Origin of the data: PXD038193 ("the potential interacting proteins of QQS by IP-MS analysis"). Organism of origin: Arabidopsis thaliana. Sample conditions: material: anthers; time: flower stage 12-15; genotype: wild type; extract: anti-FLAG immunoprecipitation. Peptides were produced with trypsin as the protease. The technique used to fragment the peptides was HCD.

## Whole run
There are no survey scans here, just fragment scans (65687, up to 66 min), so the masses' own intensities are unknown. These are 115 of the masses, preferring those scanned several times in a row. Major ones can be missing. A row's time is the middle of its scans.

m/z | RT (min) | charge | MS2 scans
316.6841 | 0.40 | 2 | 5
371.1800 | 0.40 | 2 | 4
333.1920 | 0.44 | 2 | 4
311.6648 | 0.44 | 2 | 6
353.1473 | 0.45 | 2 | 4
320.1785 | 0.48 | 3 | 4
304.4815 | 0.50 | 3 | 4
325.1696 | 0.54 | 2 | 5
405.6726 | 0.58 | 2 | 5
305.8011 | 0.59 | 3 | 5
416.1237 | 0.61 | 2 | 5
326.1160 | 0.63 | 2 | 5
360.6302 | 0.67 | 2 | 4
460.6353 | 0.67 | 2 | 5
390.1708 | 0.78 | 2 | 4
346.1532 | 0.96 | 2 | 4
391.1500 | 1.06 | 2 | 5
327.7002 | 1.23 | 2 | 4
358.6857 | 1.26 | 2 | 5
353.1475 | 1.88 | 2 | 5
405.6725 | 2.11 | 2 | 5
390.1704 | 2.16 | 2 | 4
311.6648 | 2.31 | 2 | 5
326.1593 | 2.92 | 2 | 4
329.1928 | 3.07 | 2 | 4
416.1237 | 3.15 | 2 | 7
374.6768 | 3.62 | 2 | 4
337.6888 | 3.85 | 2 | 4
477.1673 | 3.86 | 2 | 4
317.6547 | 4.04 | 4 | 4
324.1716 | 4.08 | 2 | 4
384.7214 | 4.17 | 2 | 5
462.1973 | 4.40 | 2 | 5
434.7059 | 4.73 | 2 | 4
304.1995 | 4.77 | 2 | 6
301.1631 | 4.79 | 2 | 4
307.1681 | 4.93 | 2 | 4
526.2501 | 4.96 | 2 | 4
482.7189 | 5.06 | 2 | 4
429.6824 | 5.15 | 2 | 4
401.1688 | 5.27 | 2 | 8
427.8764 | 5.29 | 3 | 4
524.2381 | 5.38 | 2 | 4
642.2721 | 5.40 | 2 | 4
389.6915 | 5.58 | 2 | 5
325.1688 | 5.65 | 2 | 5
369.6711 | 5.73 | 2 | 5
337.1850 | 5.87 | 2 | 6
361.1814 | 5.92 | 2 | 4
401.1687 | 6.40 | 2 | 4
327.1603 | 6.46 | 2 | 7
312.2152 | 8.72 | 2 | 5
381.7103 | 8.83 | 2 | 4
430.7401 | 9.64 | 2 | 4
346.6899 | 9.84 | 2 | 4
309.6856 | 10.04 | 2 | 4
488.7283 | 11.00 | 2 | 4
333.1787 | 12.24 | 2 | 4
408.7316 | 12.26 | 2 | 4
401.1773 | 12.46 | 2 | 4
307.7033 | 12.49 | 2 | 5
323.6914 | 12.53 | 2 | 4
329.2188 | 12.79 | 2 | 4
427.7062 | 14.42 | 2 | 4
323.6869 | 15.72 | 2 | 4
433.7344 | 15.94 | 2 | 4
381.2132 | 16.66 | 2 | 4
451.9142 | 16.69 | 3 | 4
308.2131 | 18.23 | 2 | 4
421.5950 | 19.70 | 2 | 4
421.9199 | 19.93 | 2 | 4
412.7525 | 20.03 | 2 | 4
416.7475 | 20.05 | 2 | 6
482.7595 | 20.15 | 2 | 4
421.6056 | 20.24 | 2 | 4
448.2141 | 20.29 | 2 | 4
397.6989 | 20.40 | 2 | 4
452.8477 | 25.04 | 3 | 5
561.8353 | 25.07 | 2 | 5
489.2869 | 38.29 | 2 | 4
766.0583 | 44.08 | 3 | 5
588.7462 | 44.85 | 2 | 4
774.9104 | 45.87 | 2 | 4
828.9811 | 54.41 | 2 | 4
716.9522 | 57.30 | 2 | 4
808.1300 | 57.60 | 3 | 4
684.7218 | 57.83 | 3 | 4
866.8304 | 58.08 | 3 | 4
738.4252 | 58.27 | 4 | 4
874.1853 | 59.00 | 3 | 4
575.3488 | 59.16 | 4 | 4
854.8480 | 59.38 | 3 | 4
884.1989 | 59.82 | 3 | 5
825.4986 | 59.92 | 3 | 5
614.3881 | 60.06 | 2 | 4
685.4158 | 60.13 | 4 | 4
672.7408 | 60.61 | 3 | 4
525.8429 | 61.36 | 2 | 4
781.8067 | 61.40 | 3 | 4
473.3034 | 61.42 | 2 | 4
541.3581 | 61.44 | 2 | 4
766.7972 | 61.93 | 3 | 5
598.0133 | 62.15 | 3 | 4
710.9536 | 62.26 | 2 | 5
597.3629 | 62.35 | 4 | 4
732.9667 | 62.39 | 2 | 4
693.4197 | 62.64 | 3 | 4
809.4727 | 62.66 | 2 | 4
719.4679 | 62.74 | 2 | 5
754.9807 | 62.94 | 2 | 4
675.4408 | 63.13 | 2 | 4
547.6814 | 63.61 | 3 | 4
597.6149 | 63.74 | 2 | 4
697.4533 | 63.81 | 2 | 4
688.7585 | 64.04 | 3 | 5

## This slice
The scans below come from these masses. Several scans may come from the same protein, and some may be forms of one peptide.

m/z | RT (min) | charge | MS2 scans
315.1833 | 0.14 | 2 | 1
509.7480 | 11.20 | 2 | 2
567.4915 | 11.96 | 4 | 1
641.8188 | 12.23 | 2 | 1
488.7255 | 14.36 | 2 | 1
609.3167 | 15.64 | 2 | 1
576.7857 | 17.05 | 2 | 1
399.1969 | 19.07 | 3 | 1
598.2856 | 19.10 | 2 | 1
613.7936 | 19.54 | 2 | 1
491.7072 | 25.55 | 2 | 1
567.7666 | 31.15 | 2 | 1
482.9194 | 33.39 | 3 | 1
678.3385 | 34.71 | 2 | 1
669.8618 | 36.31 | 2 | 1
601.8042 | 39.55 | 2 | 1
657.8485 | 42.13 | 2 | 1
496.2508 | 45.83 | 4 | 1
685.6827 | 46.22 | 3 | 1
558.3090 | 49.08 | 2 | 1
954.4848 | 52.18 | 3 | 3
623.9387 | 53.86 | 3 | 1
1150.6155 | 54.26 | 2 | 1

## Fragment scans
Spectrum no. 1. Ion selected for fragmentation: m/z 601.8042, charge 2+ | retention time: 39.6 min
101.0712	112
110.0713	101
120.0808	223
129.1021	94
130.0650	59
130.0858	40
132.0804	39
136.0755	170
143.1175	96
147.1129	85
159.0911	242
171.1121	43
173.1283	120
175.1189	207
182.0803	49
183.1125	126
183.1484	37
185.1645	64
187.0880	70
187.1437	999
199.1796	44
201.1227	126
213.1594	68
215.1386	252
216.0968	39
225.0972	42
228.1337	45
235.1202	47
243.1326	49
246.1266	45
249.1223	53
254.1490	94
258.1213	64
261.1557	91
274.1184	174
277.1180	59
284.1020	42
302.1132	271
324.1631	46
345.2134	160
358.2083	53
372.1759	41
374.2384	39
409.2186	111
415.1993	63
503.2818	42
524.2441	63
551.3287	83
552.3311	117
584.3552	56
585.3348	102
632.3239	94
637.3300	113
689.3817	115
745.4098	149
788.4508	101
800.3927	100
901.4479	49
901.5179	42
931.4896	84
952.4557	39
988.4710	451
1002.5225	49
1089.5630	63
Peak annotations:
mz,ion
175.12,y1 +R
409.22,y3 +SF
524.24,y4 +D
637.33,y5 +I
800.39,y6 +Y
901.45,y7 +T
988.47,y8 +S
215.14,b2 +TI
187.14,a2
120.08,immonium F
136.08,immonium Y
Top candidate: TISTYIDSFR (confidence 0.99)
Source protein: Aspartate--tRNA ligase 2, cytoplasmic (IBI1, Q9M084)
Probable second peptide in the scan: LSAWIEEINK, 2+, precursor 601.82. Ions: y1 147.11, b2 201.12, y2 261.16, y3 374.24, y4 503.28, y5 632.32, y6 745.41, y7 931.49, y8 1002.52, y9 1089.56

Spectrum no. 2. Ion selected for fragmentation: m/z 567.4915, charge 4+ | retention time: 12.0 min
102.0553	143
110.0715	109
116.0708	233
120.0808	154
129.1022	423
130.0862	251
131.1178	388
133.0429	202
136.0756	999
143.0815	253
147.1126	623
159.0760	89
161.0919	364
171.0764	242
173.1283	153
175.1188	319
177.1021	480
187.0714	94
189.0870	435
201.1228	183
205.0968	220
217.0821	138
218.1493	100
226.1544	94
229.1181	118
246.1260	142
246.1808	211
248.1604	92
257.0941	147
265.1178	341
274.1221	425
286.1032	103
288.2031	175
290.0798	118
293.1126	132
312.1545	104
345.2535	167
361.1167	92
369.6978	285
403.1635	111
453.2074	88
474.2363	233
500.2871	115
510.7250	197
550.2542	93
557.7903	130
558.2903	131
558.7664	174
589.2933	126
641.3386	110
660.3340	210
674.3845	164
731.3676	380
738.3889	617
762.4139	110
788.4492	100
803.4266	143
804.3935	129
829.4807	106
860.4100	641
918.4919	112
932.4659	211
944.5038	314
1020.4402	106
Peak annotations:
mz,ion
175.12,y1 +R
288.20,y2 +L
641.34,y5 +SEH
738.39,y6 +P
369.70,y6++
293.11,b2 +YE
265.12,a2
102.06,immonium E
110.07,immonium H
133.04,immonium C(cam)
136.08,immonium Y
Top candidate: YETRPSC(+57.02)DGDSC(+57.02)TPSEHLR (confidence 0.90)
Source protein: Endoplasmic reticulum transmembrane protein (MKP11.4, Q9FFJ0)

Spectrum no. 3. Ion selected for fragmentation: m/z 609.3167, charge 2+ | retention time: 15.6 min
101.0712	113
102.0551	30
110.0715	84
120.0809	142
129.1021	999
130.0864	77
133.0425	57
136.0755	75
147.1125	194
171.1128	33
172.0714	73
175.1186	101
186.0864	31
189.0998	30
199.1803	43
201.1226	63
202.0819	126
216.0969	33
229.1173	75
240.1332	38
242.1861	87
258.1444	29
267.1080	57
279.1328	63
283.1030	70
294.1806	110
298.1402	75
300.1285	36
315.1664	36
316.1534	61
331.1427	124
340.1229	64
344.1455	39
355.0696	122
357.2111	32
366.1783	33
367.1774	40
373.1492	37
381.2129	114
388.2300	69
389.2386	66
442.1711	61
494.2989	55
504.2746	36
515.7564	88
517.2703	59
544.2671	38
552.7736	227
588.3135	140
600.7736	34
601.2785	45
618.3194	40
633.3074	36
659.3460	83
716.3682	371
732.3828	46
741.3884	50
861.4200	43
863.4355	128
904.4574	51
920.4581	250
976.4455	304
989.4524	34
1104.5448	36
Peak annotations:
mz,ion
147.11,y1 +K
389.24,y3 +LE
633.31,y5 +ED
732.38,y6 +V
861.42,y7 +E
976.45,y8 +D
1104.54,y9 +K
552.77,y9++
242.19,b2 +IK
357.21,b3 +D
129.10,y1-H2O
130.09,y1-NH3
258.14,y2-H2O
344.15,DEV internal
102.06,immonium E
Top candidate: IKDEVEDLEK (confidence 0.99)
Source protein: 5-methyltetrahydropteroyltriglutamate--homocysteine methyltransferase 1 (MS1, O50008) (or a close relative)

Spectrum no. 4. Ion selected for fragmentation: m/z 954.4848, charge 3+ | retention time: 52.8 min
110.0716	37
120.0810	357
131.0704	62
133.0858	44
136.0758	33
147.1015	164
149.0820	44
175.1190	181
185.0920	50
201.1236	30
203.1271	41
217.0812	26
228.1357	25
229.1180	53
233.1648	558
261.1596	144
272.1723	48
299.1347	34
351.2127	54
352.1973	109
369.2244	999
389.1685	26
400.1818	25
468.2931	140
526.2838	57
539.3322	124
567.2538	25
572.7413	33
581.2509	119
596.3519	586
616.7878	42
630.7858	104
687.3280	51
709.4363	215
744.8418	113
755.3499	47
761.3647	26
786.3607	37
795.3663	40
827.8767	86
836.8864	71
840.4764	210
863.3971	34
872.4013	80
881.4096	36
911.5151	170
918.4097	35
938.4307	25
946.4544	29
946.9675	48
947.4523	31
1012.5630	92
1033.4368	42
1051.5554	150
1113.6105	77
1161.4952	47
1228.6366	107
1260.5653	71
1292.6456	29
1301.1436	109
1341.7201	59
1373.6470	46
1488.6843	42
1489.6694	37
Peak annotations:
mz,ion
175.12,y1 +R
272.17,y2 +P
369.22,y3 +P
468.29,y4 +V
539.33,y5 +A
596.35,y6 +G
709.44,y7 +L
840.48,y8 +M
911.52,y9 +A
1012.56,y10 +T
1113.61,y11 +T
1228.64,y12 +D
1341.72,y13 +L
1301.14,y24++
261.16,b2 +FI
351.21,y3-H2O
352.20,y3-NH3
233.16,a2
185.09,PS internal
201.12,LD-CO internal
217.08,DT internal
228.14,QV internal
229.12,LD internal
299.13,PSN internal
389.17,DTTA internal
400.18,PSNT internal
110.07,immonium H
120.08,immonium F
136.08,immonium Y
Top candidate: FIPSNTFAHYDQVLDTTAMLGAVPPR (confidence 0.99)
Source protein: 5-methyltetrahydropteroyltriglutamate--homocysteine methyltransferase 1 (MS1, O50008)

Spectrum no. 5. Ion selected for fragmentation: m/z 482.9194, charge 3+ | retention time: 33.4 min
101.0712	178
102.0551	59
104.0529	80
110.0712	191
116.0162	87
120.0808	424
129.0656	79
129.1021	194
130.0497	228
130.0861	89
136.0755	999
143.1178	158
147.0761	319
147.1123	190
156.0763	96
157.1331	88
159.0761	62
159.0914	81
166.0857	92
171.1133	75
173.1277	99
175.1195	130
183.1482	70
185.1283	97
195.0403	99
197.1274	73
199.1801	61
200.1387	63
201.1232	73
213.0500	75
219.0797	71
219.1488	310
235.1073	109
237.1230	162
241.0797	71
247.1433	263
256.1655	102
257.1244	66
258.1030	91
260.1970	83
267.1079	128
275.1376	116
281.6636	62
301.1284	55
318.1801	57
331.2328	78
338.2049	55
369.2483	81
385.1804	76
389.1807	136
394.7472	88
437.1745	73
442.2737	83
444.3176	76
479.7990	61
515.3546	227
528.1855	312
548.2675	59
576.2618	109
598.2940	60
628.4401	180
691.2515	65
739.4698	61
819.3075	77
Peak annotations:
mz,ion
147.11,y1 +K
260.20,y2 +I
331.23,y3 +A
444.32,y4 +L
515.35,y5 +A
628.44,y6 +I
267.11,b2 +HE
528.19,b4 +TC(+57.02)
691.25,b5 +Y
819.31,b6 +Q
129.10,y1-H2O
130.09,y1-NH3
739.47,y7-NH3
256.17,ALA internal
369.25,IALA internal
101.07,immonium Q
102.06,immonium E
110.07,immonium H
136.08,immonium Y
Top candidate: HETC(+57.02)YQIALAIK (confidence 0.99)
Source protein: 5-methyltetrahydropteroyltriglutamate--homocysteine methyltransferase 1 (MS1, O50008) (or a close relative)

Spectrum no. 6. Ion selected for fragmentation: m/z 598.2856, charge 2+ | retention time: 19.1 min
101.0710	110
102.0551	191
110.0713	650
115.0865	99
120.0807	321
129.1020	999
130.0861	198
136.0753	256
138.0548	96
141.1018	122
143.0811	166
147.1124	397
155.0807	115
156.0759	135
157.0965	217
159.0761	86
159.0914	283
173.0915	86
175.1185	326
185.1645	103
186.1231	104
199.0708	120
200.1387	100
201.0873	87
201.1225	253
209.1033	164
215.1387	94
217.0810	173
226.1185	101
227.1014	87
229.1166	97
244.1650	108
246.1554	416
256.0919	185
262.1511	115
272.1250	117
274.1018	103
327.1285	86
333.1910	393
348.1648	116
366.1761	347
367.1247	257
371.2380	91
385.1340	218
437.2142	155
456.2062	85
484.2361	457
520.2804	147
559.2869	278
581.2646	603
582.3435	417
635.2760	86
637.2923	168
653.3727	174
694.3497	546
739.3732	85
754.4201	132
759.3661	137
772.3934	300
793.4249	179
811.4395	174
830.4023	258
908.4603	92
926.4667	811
Peak annotations:
mz,ion
147.11,y1 +K
333.19,y2 +W
559.29,y4 +PE
759.37,y6 +AE
830.40,y7 +A
484.24,y8++ +H
229.12,b2 +DI
366.18,b3 +H
437.21,b4 +A
637.29,b6 +AE
129.10,y1-H2O
130.09,y1-NH3
348.16,b3-H2O
201.12,a2
272.13,AAE internal
102.06,immonium E
110.07,immonium H
159.09,immonium W
Top candidate: DIHAAEPEWK (confidence 0.90)
Source protein: Bifunctional UDP-glucose 4-epimerase and UDP-xylose 4-epimerase 3 (UGE3, Q8LDN8)

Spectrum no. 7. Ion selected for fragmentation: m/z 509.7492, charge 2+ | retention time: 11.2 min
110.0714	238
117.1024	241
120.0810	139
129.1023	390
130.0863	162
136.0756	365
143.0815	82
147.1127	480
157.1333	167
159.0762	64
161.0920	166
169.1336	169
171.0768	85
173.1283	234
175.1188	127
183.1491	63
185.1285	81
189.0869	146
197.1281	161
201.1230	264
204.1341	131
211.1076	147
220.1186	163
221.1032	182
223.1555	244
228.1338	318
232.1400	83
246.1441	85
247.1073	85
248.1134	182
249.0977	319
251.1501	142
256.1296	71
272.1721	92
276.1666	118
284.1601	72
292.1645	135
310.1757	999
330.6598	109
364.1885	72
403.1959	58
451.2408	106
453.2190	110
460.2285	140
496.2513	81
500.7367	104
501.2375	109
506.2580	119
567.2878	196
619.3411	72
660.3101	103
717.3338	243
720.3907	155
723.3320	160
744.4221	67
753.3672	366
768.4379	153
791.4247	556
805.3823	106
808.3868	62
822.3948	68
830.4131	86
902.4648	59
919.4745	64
Peak annotations:
mz,ion
147.11,y1 +K
660.31,y6
330.66,y6++
717.33,y7 +G
830.41,y8 +L
189.09,b2 +TS
129.10,y1-H2O
130.09,y1-NH3
171.08,b2-H2O
284.16,b3-H2O
161.09,a2
501.24,parent-NH3++
Top candidate: TSLGPNGMNK (confidence 0.65); else none of these (confidence 0.35)
Source protein: T-complex protein 1 subunit theta (CCT8, Q94K05), if the peptide is right
Probable second peptide in the scan: VQATLTETR, 2+, precursor 509.78. Ions: y1 175.12, b2 228.13, y2 276.17, y4 506.26, y5 619.34, y6 720.39, y7 791.42

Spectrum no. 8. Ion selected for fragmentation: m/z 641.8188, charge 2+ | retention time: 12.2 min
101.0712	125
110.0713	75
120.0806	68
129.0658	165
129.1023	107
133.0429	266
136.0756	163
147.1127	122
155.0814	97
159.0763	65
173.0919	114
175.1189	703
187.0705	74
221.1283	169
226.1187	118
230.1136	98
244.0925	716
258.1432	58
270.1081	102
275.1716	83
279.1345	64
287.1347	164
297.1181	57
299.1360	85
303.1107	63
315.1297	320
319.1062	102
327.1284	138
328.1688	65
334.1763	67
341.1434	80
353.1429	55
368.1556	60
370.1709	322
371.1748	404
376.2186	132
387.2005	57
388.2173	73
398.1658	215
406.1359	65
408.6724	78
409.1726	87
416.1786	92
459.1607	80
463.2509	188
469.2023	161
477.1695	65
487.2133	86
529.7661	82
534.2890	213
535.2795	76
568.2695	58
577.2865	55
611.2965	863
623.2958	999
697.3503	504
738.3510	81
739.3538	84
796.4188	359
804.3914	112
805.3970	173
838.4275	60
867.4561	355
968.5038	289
Peak annotations:
mz,ion
147.11,y1 +K
275.17,y2 +Q
376.22,y3 +T
463.25,y4 +S
534.29,y5 +A
697.35,y6 +Y
796.42,y7 +V
867.46,y8 +A
968.50,y9 +T
129.07,b2 +AG
244.09,b3 +D
315.13,b4 +A
416.18,b5 +T
487.21,b6 +A
129.10,y1-H2O
258.14,y2-NH3
297.12,b4-H2O
398.17,b5-H2O
469.20,b6-H2O
568.27,b7-H2O
101.07,a2
287.13,a4
334.18,AVY internal
136.08,immonium Y
Top candidate: AGDATAVYASTQK (confidence 0.99)
Source protein: Bifunctional UDP-glucose 4-epimerase and UDP-xylose 4-epimerase 3 (UGE3, Q8LDN8)

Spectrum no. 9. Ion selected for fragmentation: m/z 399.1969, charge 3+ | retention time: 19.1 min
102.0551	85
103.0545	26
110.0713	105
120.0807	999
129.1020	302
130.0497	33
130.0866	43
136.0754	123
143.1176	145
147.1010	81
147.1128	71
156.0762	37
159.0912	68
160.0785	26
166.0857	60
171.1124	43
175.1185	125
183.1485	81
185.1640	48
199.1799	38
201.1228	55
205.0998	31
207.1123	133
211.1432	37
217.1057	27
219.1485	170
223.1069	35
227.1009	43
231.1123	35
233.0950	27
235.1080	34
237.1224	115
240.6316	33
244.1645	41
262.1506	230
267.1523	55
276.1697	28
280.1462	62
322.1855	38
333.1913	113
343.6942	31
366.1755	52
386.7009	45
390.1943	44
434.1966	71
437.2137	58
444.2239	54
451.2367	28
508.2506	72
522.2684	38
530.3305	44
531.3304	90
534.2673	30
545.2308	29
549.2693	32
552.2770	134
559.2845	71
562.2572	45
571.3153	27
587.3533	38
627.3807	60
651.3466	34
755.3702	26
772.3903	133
The same neutral mass as scan 6, at another charge and at about the same time. Shared peaks include that scan's b3, b4, y1, y2 and y4.
Peak annotations:
mz,ion
147.11,y1 +K
333.19,y2 +W
559.28,y4 +PE
280.15,y4++
366.18,b3 +DIH
437.21,b4 +A
508.25,b5 +A
129.10,y1-H2O
130.09,y1-NH3
444.22,y3-H2O
223.11,y3-NH3++
201.12,a2
102.06,immonium E
110.07,immonium H
159.09,immonium W
Top candidate: DIHAAEPEWK (confidence 0.99)
Source protein: Bifunctional UDP-glucose 4-epimerase and UDP-xylose 4-epimerase 3 (UGE3, Q8LDN8)

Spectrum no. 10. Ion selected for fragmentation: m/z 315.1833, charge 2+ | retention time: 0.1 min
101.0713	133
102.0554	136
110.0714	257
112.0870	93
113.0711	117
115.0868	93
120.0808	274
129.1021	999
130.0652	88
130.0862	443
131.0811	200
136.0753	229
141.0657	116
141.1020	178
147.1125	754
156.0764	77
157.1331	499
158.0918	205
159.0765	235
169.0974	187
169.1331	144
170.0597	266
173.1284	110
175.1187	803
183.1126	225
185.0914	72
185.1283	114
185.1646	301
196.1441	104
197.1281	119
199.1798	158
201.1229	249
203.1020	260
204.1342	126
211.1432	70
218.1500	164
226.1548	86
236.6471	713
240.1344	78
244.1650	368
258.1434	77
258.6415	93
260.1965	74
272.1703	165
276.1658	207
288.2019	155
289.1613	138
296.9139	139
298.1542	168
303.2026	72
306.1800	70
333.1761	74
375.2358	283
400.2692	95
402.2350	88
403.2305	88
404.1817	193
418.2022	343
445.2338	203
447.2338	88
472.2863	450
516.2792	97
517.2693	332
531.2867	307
Peak annotations: none made
Top candidate: not identified

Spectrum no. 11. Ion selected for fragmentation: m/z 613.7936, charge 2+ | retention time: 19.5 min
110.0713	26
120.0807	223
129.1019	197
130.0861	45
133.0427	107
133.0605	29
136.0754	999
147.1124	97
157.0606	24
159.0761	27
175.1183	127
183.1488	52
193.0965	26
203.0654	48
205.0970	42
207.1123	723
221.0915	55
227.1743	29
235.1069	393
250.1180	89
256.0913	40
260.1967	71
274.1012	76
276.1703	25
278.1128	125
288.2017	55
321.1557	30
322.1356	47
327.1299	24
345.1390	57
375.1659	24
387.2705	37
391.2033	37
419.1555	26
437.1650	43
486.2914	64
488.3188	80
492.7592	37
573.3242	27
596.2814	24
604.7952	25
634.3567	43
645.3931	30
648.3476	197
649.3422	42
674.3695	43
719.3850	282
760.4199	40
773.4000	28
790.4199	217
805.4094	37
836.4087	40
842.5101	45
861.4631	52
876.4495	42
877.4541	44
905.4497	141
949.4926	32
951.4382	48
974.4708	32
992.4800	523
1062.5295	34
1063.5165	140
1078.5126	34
Peak annotations:
mz,ion
175.12,y1 +R
288.20,y2 +L
387.27,y3 +V
488.32,y4 +T
648.35,y5 +C(+57.02)
719.39,y6 +A
790.42,y7 +A
905.45,y8 +D
992.48,y9 +S
1063.52,y10 +A
235.11,b2 +YA
322.14,b3 +S
437.17,b4 +D
773.40,y7-NH3
974.47,y9-H2O
419.16,b4-H2O
207.11,a2
159.08,AS internal
203.07,SD internal
256.09,ASD-H2O internal
274.10,ASD internal
345.14,ASDA internal
133.04,immonium C(cam)
136.08,immonium Y
Top candidate: YASDAAC(+57.02)TVLR (confidence 0.99)
Source protein: T-complex protein 1 subunit theta (CCT8, Q94K05)

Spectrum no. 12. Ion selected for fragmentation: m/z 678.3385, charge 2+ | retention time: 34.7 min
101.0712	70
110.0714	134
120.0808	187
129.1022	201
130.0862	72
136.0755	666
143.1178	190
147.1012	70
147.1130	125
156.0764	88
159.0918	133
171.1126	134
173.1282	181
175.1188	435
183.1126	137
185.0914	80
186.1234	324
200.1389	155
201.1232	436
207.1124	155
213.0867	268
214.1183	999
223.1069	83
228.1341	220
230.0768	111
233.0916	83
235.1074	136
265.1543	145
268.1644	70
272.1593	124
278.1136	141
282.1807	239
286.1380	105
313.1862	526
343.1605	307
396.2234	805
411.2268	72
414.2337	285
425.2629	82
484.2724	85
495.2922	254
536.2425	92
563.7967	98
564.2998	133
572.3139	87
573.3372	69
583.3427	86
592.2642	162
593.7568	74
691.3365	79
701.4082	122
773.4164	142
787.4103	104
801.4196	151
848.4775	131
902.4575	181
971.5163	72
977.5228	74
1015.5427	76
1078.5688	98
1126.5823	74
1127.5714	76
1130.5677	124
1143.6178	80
Peak annotations:
mz,ion
175.12,y1 +R
425.26,y3 +LH
701.41,y5 +YI
848.48,y6 +F
977.52,y7 +E
1078.57,y8 +T
278.11,b2 +YN
110.07,immonium H
120.08,immonium F
136.08,immonium Y
Top candidate: YNTEFYILHR (confidence 0.99)
Source protein: Aspartate--tRNA ligase 2, cytoplasmic (IBI1, Q9M084)

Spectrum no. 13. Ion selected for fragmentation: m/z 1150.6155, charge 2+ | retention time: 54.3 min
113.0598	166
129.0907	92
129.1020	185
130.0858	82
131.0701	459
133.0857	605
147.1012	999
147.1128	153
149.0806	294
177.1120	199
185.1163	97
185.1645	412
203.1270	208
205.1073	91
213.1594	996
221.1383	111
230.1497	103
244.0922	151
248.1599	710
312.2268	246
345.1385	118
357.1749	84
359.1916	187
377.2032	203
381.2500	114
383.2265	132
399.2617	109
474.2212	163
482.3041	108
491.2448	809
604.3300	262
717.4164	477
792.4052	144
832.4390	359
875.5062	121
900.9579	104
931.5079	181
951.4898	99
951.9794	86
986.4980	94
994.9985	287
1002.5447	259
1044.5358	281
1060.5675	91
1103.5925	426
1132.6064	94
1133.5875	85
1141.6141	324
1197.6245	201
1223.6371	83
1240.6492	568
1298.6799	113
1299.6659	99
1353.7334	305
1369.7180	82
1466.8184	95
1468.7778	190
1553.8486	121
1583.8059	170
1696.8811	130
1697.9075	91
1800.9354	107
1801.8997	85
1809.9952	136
Peak annotations:
mz,ion
147.11,y1 +K
248.16,y2 +T
377.20,y3 +E
491.24,y4 +N
604.33,y5 +I
717.42,y6 +L
832.44,y7 +D
931.51,y8 +V
1002.54,y9 +A
1103.59,y10 +T
1240.65,y11 +H
1353.73,y12 +L
1466.82,y13 +L
1553.85,y14 +S
900.96,y16++ +SC(+57.02)
951.49,y17++ +T
995.00,y18++ +S
1044.54,y19++ +V
213.16,b2 +LV
312.23,b3 +V
399.26,b4 +S
1060.57,b10
1197.62,b11 +H
1298.68,b12 +T
1369.72,b13 +A
1468.78,b14 +V
1583.81,b15 +D
792.41,b15++
1696.88,b16 +L
1810.00,b17 +I
129.10,y1-H2O
130.09,y1-NH3
230.15,y2-H2O
359.19,y3-H2O
474.22,y4-NH3
1223.64,y11-NH3
986.50,y18-NH3++
381.25,b4-H2O
185.16,a2
1141.61,parent-H2O++
244.09,NE internal
345.14,NET internal
357.17,INE internal
Top candidate: LVVSTSC(+57.02)SLLHTAVDLINETK (confidence 0.99)
Source protein: 5-methyltetrahydropteroyltriglutamate--homocysteine methyltransferase 1 (MS1, O50008) (or a close relative)

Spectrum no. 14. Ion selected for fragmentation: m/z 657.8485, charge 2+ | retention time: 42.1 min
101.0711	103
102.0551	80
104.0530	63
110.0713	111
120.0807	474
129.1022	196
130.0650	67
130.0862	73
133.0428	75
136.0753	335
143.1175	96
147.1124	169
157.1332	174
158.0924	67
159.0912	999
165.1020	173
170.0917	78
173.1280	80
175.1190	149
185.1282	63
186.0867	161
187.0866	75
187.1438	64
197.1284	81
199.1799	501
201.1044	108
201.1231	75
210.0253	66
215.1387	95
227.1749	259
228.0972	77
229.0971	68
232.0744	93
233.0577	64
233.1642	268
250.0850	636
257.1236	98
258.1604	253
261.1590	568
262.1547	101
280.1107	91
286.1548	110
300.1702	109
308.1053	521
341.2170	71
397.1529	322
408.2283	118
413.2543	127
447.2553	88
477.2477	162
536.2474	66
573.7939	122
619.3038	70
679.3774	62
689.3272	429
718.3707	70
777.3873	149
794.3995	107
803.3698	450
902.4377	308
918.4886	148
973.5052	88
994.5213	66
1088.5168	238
Peak annotations:
mz,ion
147.11,y1 +K
477.25,y4 +C(+57.02)GL
689.33,y6 +PD
803.37,y7 +N
902.44,y8 +V
1088.52,y9 +W
227.17,b2 +IL
413.25,b3 +W
129.10,y1-H2O
130.09,y1-NH3
536.25,y9-NH3++
199.18,a2
133.04,immonium C(cam)
159.09,immonium W
Top candidate: ILWVNPDC(+57.02)GLK (confidence 0.99)
Source protein: 5-methyltetrahydropteroyltriglutamate--homocysteine methyltransferase 1 (MS1, O50008) (or a close relative)

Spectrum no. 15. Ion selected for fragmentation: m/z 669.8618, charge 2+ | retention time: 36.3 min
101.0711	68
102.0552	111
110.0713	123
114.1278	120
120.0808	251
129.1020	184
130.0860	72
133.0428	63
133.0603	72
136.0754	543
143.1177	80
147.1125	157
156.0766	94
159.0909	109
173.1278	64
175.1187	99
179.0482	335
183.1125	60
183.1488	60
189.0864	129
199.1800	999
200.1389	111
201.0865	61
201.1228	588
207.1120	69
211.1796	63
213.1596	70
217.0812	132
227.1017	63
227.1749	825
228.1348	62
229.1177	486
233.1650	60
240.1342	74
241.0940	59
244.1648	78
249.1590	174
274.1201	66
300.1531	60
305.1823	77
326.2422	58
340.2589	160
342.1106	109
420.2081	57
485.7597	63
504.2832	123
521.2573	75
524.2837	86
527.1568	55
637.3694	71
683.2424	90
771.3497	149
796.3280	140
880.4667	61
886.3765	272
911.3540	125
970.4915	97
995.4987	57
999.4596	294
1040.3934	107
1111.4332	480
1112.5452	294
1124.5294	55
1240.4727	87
Peak annotations:
mz,ion
147.11,y1 +K
305.18,y3 +SA
420.21,y4 +D
521.26,y5 +T
771.35,y7 +SY
886.38,y8 +D
999.46,y9 +L
1112.55,y10 +I
227.17,b2 +II
340.26,b3 +I
129.10,y1-H2O
130.09,y1-NH3
200.14,y2-H2O
201.12,y2-NH3
199.18,a2
189.09,TD-CO internal
217.08,TD internal
229.12,LD internal
136.08,immonium Y
Top candidate: IIILDSYTDSAK (confidence 0.99)
Source protein: Calcium sensing receptor, chloroplastic (CAS, Q9FN48)

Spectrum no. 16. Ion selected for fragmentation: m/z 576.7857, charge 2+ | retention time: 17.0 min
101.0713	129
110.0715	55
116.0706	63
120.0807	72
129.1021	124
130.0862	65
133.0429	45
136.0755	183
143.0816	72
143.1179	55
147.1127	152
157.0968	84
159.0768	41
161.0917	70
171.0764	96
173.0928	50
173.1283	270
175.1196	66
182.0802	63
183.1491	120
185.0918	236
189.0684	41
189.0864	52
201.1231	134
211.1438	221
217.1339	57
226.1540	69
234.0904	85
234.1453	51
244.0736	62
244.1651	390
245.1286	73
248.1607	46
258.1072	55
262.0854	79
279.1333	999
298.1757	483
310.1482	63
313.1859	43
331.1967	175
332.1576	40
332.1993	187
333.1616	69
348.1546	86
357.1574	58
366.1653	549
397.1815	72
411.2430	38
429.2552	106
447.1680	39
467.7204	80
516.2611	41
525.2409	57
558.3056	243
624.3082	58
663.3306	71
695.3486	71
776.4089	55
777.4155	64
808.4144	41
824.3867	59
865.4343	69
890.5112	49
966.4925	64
Peak annotations:
mz,ion
116.07,y1 +P
173.09,y2 +G
310.15,y3 +H
397.18,y4 +S
525.24,y5 +Q
624.31,y6 +V
695.35,y7 +A
824.39,y8 +E
201.12,b2 +SL
467.72,y9-H2O++
173.13,a2
101.07,immonium Q
110.07,immonium H
Top candidate: SLQEAVQSHGP (confidence 0.90)
Source protein: GEM-like protein 1 (FIP1, Q9SE96)

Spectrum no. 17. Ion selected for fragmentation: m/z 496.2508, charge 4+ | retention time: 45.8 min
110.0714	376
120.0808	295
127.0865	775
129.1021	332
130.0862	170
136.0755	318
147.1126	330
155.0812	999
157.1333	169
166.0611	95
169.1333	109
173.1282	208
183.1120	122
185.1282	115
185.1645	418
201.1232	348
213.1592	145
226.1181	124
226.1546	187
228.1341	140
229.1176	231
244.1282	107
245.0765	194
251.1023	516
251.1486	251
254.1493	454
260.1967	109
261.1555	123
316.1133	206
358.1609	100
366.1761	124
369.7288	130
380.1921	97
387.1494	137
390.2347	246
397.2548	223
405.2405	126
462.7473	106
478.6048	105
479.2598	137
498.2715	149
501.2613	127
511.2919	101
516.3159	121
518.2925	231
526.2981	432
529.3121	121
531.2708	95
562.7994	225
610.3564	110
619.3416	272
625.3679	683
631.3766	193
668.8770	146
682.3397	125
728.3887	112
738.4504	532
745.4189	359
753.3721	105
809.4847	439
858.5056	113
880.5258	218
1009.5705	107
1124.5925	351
Peak annotations:
mz,ion
147.11,y1 +K
261.16,y2 +N
516.32,y5 +AAL
405.24,y8++ +GHV
462.75,y9++ +D
498.27,y10++ +A
129.10,y1-H2O
130.09,y1-NH3
244.13,y2-NH3
251.10,a2
110.07,immonium H
136.08,immonium Y
Top candidate: DYIHVMDLADGHVAALNK (confidence 0.90)
Source protein: Bifunctional UDP-glucose 4-epimerase and UDP-xylose 4-epimerase 3 (UGE3, Q8LDN8)
Probable second peptide in the scan: VTALSGVLNLQGSVK, 3+, precursor 495.96. Ions: b2 201.12, y4 390.23, y5 518.29, y6 631.38, y7 745.42, y8 858.51

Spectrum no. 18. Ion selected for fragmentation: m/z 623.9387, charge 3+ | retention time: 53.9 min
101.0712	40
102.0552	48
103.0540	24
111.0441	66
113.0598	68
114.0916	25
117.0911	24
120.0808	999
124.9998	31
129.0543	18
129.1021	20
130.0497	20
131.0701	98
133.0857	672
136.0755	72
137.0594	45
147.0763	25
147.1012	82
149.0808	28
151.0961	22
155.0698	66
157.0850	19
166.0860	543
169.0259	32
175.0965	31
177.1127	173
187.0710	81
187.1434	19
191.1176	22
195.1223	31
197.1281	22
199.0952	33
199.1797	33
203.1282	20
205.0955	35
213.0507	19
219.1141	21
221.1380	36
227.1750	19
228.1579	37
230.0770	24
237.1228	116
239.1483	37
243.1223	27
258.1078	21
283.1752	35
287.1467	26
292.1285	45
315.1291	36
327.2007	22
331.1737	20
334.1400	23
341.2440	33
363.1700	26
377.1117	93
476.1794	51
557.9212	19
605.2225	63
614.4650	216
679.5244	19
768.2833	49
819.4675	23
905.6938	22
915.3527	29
Peak annotations:
mz,ion
166.09,y1 +F
237.12,y2 +A
230.08,b2 +ND
377.11,b3 +M(+15.99)
476.18,b4 +V
605.22,b5 +E
768.28,b6 +Y
915.35,b7 +F
219.11,y2-H2O
213.05,b2-NH3
187.07,GE internal
205.10,FG internal
258.11,EQ internal
292.13,SGF internal
315.13,GEQ internal
334.14,FGE internal
101.07,immonium Q
102.06,immonium E
120.08,immonium F
136.08,immonium Y
Top candidate: NDM(+15.99)VEYFGEQLSGFAF (confidence 0.99)
Source protein: 5-methyltetrahydropteroyltriglutamate--homocysteine methyltransferase 1 (MS1, O50008) (or a close relative)

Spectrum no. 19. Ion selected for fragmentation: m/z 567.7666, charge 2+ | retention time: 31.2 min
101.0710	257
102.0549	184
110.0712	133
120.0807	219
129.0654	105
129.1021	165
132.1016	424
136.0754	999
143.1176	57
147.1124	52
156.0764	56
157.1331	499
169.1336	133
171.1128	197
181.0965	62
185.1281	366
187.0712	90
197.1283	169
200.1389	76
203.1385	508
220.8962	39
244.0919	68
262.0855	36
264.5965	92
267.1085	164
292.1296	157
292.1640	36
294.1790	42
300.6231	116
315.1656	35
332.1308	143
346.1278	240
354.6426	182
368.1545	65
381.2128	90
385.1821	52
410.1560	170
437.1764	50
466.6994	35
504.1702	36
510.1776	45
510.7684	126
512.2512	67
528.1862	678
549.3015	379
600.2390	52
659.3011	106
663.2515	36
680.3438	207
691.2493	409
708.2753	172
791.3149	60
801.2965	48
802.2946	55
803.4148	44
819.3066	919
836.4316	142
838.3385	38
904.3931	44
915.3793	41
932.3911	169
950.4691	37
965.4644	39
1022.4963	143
Against scan 5, this peptide measures about 312.22 Da lighter. The peaks in common include scan 5's b2, b4, b5 and b6. Moved by the same mass: scan 5's y4 to 132.10 (y1 here), y5 to 203.14 (y2 here).
Peak annotations:
mz,ion
132.10,y1 +L
203.14,y2 +A
267.11,b2 +HE
368.15,b3 +T
528.19,b4 +C(+57.02)
264.60,b4++
691.25,b5 +Y
346.13,b5++
819.31,b6 +Q
410.16,b6++
932.39,b7 +I
466.70,b7++
185.13,y2-H2O
510.18,b4-H2O
801.30,b6-H2O
663.25,a5
791.31,a6
904.39,a7
262.09,TC(+57.02) internal
292.13,YQ internal
101.07,immonium Q
102.05,immonium E
110.07,immonium H
136.08,immonium Y
Top candidate: HETC(+57.02)YQIAL (confidence 0.99)
Source protein: 5-methyltetrahydropteroyltriglutamate--homocysteine methyltransferase 1 (MS1, O50008) (or a close relative)

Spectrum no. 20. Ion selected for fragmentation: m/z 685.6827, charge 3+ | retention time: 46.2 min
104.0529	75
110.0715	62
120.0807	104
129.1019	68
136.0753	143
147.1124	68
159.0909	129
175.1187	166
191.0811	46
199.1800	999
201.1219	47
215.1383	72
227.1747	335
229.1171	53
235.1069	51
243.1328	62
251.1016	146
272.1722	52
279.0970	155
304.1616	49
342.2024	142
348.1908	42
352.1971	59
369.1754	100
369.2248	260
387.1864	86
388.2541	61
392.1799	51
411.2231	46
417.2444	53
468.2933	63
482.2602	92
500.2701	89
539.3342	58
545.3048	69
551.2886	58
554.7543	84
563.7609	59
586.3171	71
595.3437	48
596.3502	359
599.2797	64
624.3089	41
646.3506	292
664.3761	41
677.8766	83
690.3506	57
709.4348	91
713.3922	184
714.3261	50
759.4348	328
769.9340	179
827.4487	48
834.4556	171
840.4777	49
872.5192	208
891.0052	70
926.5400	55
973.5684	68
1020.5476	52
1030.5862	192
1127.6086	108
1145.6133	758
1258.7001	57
Against scan 4, the neutral mass is about 806.41 Da lighter. The peaks in common include scan 4's y1, y2, y3, y4, y5, y6, y7 and y8.
Peak annotations:
mz,ion
175.12,y1 +R
272.17,y2 +P
369.22,y3 +P
468.29,y4 +V
539.33,y5 +A
596.35,y6 +G
709.43,y7 +L
840.48,y8 +M
714.33,b6
352.20,y3-NH3
563.76,b10-H2O++
599.28,b11-H2O++
104.05,immonium M
110.07,immonium H
136.08,immonium Y
Top candidate: AHYDQVLDTTAMLGAVPPR (confidence 0.99)
Source protein: 5-methyltetrahydropteroyltriglutamate--homocysteine methyltransferase 1 (MS1, O50008)

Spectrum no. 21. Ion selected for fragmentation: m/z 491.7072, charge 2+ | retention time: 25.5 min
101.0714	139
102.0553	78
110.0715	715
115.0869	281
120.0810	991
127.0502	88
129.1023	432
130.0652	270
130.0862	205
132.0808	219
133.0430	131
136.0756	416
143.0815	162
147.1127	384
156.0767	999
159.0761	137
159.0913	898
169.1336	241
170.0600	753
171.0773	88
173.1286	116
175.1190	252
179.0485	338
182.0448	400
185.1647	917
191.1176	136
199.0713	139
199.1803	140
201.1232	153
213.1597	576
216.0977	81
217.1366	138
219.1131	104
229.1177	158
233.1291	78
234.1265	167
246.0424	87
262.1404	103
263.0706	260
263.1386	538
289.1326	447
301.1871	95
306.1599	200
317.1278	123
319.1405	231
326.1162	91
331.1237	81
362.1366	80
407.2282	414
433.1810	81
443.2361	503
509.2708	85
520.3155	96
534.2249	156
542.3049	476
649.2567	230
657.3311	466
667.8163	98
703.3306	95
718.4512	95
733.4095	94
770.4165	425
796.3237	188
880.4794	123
Peak annotations:
mz,ion
156.08,y1 +H
319.14,y2 +Y
433.18,y3 +N
534.22,y4 +T
649.26,y5 +D
796.32,y6 +F
306.16,a2
331.12,DTN internal
110.07,immonium H
120.08,immonium F
136.08,immonium Y
159.09,immonium W
Top candidate: WFDTNYH (confidence 0.95)
Source protein: 5-methyltetrahydropteroyltriglutamate--homocysteine methyltransferase 1 (MS1, O50008) (or a close relative)

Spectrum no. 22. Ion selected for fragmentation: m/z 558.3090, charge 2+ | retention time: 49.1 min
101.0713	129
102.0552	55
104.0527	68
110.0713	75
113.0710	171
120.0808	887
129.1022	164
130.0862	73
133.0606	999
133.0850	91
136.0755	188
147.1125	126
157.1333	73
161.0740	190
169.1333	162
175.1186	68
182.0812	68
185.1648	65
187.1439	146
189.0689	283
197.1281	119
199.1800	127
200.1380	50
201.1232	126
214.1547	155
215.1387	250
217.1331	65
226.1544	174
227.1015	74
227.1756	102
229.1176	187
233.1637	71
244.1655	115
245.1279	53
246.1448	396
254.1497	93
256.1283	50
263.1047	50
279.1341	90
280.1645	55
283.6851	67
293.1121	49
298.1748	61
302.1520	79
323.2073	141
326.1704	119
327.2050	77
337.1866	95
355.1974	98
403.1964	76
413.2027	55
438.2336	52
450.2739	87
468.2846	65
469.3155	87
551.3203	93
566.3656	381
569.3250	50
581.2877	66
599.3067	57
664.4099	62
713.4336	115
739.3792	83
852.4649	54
Peak annotations:
mz,ion
133.06,y1 +N
246.14,y2 +L
189.07,b2 +GM
302.15,b3 +L
403.20,b4 +T
229.12,y2-NH3
739.38,b8-H2O
852.46,b9-H2O
161.07,a2
254.15,GPV internal
256.13,TGP internal
280.16,PVT-H2O internal
298.17,PVT internal
355.20,TGPV internal
104.05,immonium M
Top candidate: GMLTGPVTILN (confidence 0.99)
Source protein: 5-methyltetrahydropteroyltriglutamate--homocysteine methyltransferase 1 (MS1, O50008) (or a close relative)

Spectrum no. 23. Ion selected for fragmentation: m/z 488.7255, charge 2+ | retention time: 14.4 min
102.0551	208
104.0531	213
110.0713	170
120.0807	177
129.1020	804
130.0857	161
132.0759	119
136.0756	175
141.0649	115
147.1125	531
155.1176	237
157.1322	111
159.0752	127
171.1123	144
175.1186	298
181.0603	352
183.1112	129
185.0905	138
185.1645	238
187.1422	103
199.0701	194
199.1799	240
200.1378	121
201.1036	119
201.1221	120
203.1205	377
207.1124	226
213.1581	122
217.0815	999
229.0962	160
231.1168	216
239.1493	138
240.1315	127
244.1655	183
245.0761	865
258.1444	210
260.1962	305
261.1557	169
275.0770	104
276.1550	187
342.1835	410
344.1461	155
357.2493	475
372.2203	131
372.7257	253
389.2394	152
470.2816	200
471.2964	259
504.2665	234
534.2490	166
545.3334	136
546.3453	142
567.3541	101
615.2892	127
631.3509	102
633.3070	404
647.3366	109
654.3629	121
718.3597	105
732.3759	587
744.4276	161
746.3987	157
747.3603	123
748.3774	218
Relative to scan 3, the neutral mass is about 241.18 Da lighter. Recurring here: scan 3's y1, y3, y5 and y6.
Peak annotations:
mz,ion
147.11,y1 +K
276.16,y2 +E
389.24,y3 +L
504.27,y4 +D
633.31,y5 +E
732.38,y6 +V
245.08,b2 +DE
344.15,b3 +V
129.10,y1-H2O
130.09,y1-NH3
258.14,y2-H2O
217.08,a2
102.06,immonium E
Top candidate: DEVEDLEK (confidence 0.99)
Source protein: 5-methyltetrahydropteroyltriglutamate--homocysteine methyltransferase 1 (MS1, O50008) (or a close relative)

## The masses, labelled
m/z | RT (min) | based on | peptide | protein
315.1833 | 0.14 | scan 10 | unassigned | -
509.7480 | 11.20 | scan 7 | TSLGPNGMNK (uncertain) | CCT8, if the peptide is right
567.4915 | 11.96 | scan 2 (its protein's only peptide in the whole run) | YETRPSC(+57.02)DGDSC(+57.02)TPSEHLR | MKP11.4 (rests on one peptide)
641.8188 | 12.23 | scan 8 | AGDATAVYASTQK | UGE3
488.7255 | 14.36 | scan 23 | DEVEDLEK | MS1 (or a close relative)
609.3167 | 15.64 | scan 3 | IKDEVEDLEK | MS1 (or a close relative)
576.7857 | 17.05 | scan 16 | SLQEAVQSHGP | FIP1
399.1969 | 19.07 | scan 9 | DIHAAEPEWK | UGE3
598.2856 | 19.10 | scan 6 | DIHAAEPEWK | UGE3
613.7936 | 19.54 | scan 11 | YASDAAC(+57.02)TVLR | CCT8
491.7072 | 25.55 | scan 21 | WFDTNYH | MS1 (or a close relative)
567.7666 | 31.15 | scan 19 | HETC(+57.02)YQIAL | MS1 (or a close relative)
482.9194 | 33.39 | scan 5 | HETC(+57.02)YQIALAIK | MS1 (or a close relative)
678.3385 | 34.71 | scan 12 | YNTEFYILHR | IBI1
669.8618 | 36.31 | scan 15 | IIILDSYTDSAK | CAS
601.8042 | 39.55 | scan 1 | TISTYIDSFR | IBI1
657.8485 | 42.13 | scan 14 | ILWVNPDC(+57.02)GLK | MS1 (or a close relative)
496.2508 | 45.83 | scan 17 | DYIHVMDLADGHVAALNK | UGE3
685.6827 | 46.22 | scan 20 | AHYDQVLDTTAMLGAVPPR | MS1
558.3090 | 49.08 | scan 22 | GMLTGPVTILN | MS1 (or a close relative)
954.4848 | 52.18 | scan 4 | FIPSNTFAHYDQVLDTTAMLGAVPPR | MS1
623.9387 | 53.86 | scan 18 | NDM(+15.99)VEYFGEQLSGFAF | MS1 (or a close relative)
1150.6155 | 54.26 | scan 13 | LVVSTSC(+57.02)SLLHTAVDLINETK | MS1 (or a close relative)

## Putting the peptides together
- Scans 1 and 12: 2 peptides of Aspartate--tRNA ligase 2, cytoplasmic (IBI1, Q9M084). These scans cover residues 441-450 and 508-517 of its 558 residues.
- Scans 3, 4, 5, 13, 14, 18, 19, 20, 21, 22 and 23: 11 peptides of 5-methyltetrahydropteroyltriglutamate--homocysteine methyltransferase 1 (MS1, O50008). These scans cover residues 56-81, 112-118, 322-342, 494-509, 556-566, 577-596 and 726-736 of its 765 residues. 9 of the peptides could also come from a close relative.
- Scans 6, 8, 9 and 17: 3 peptides of Bifunctional UDP-glucose 4-epimerase and UDP-xylose 4-epimerase 3 (UGE3, Q8LDN8). These scans cover residues 171-180, 241-258 and 304-316 of its 351 residues.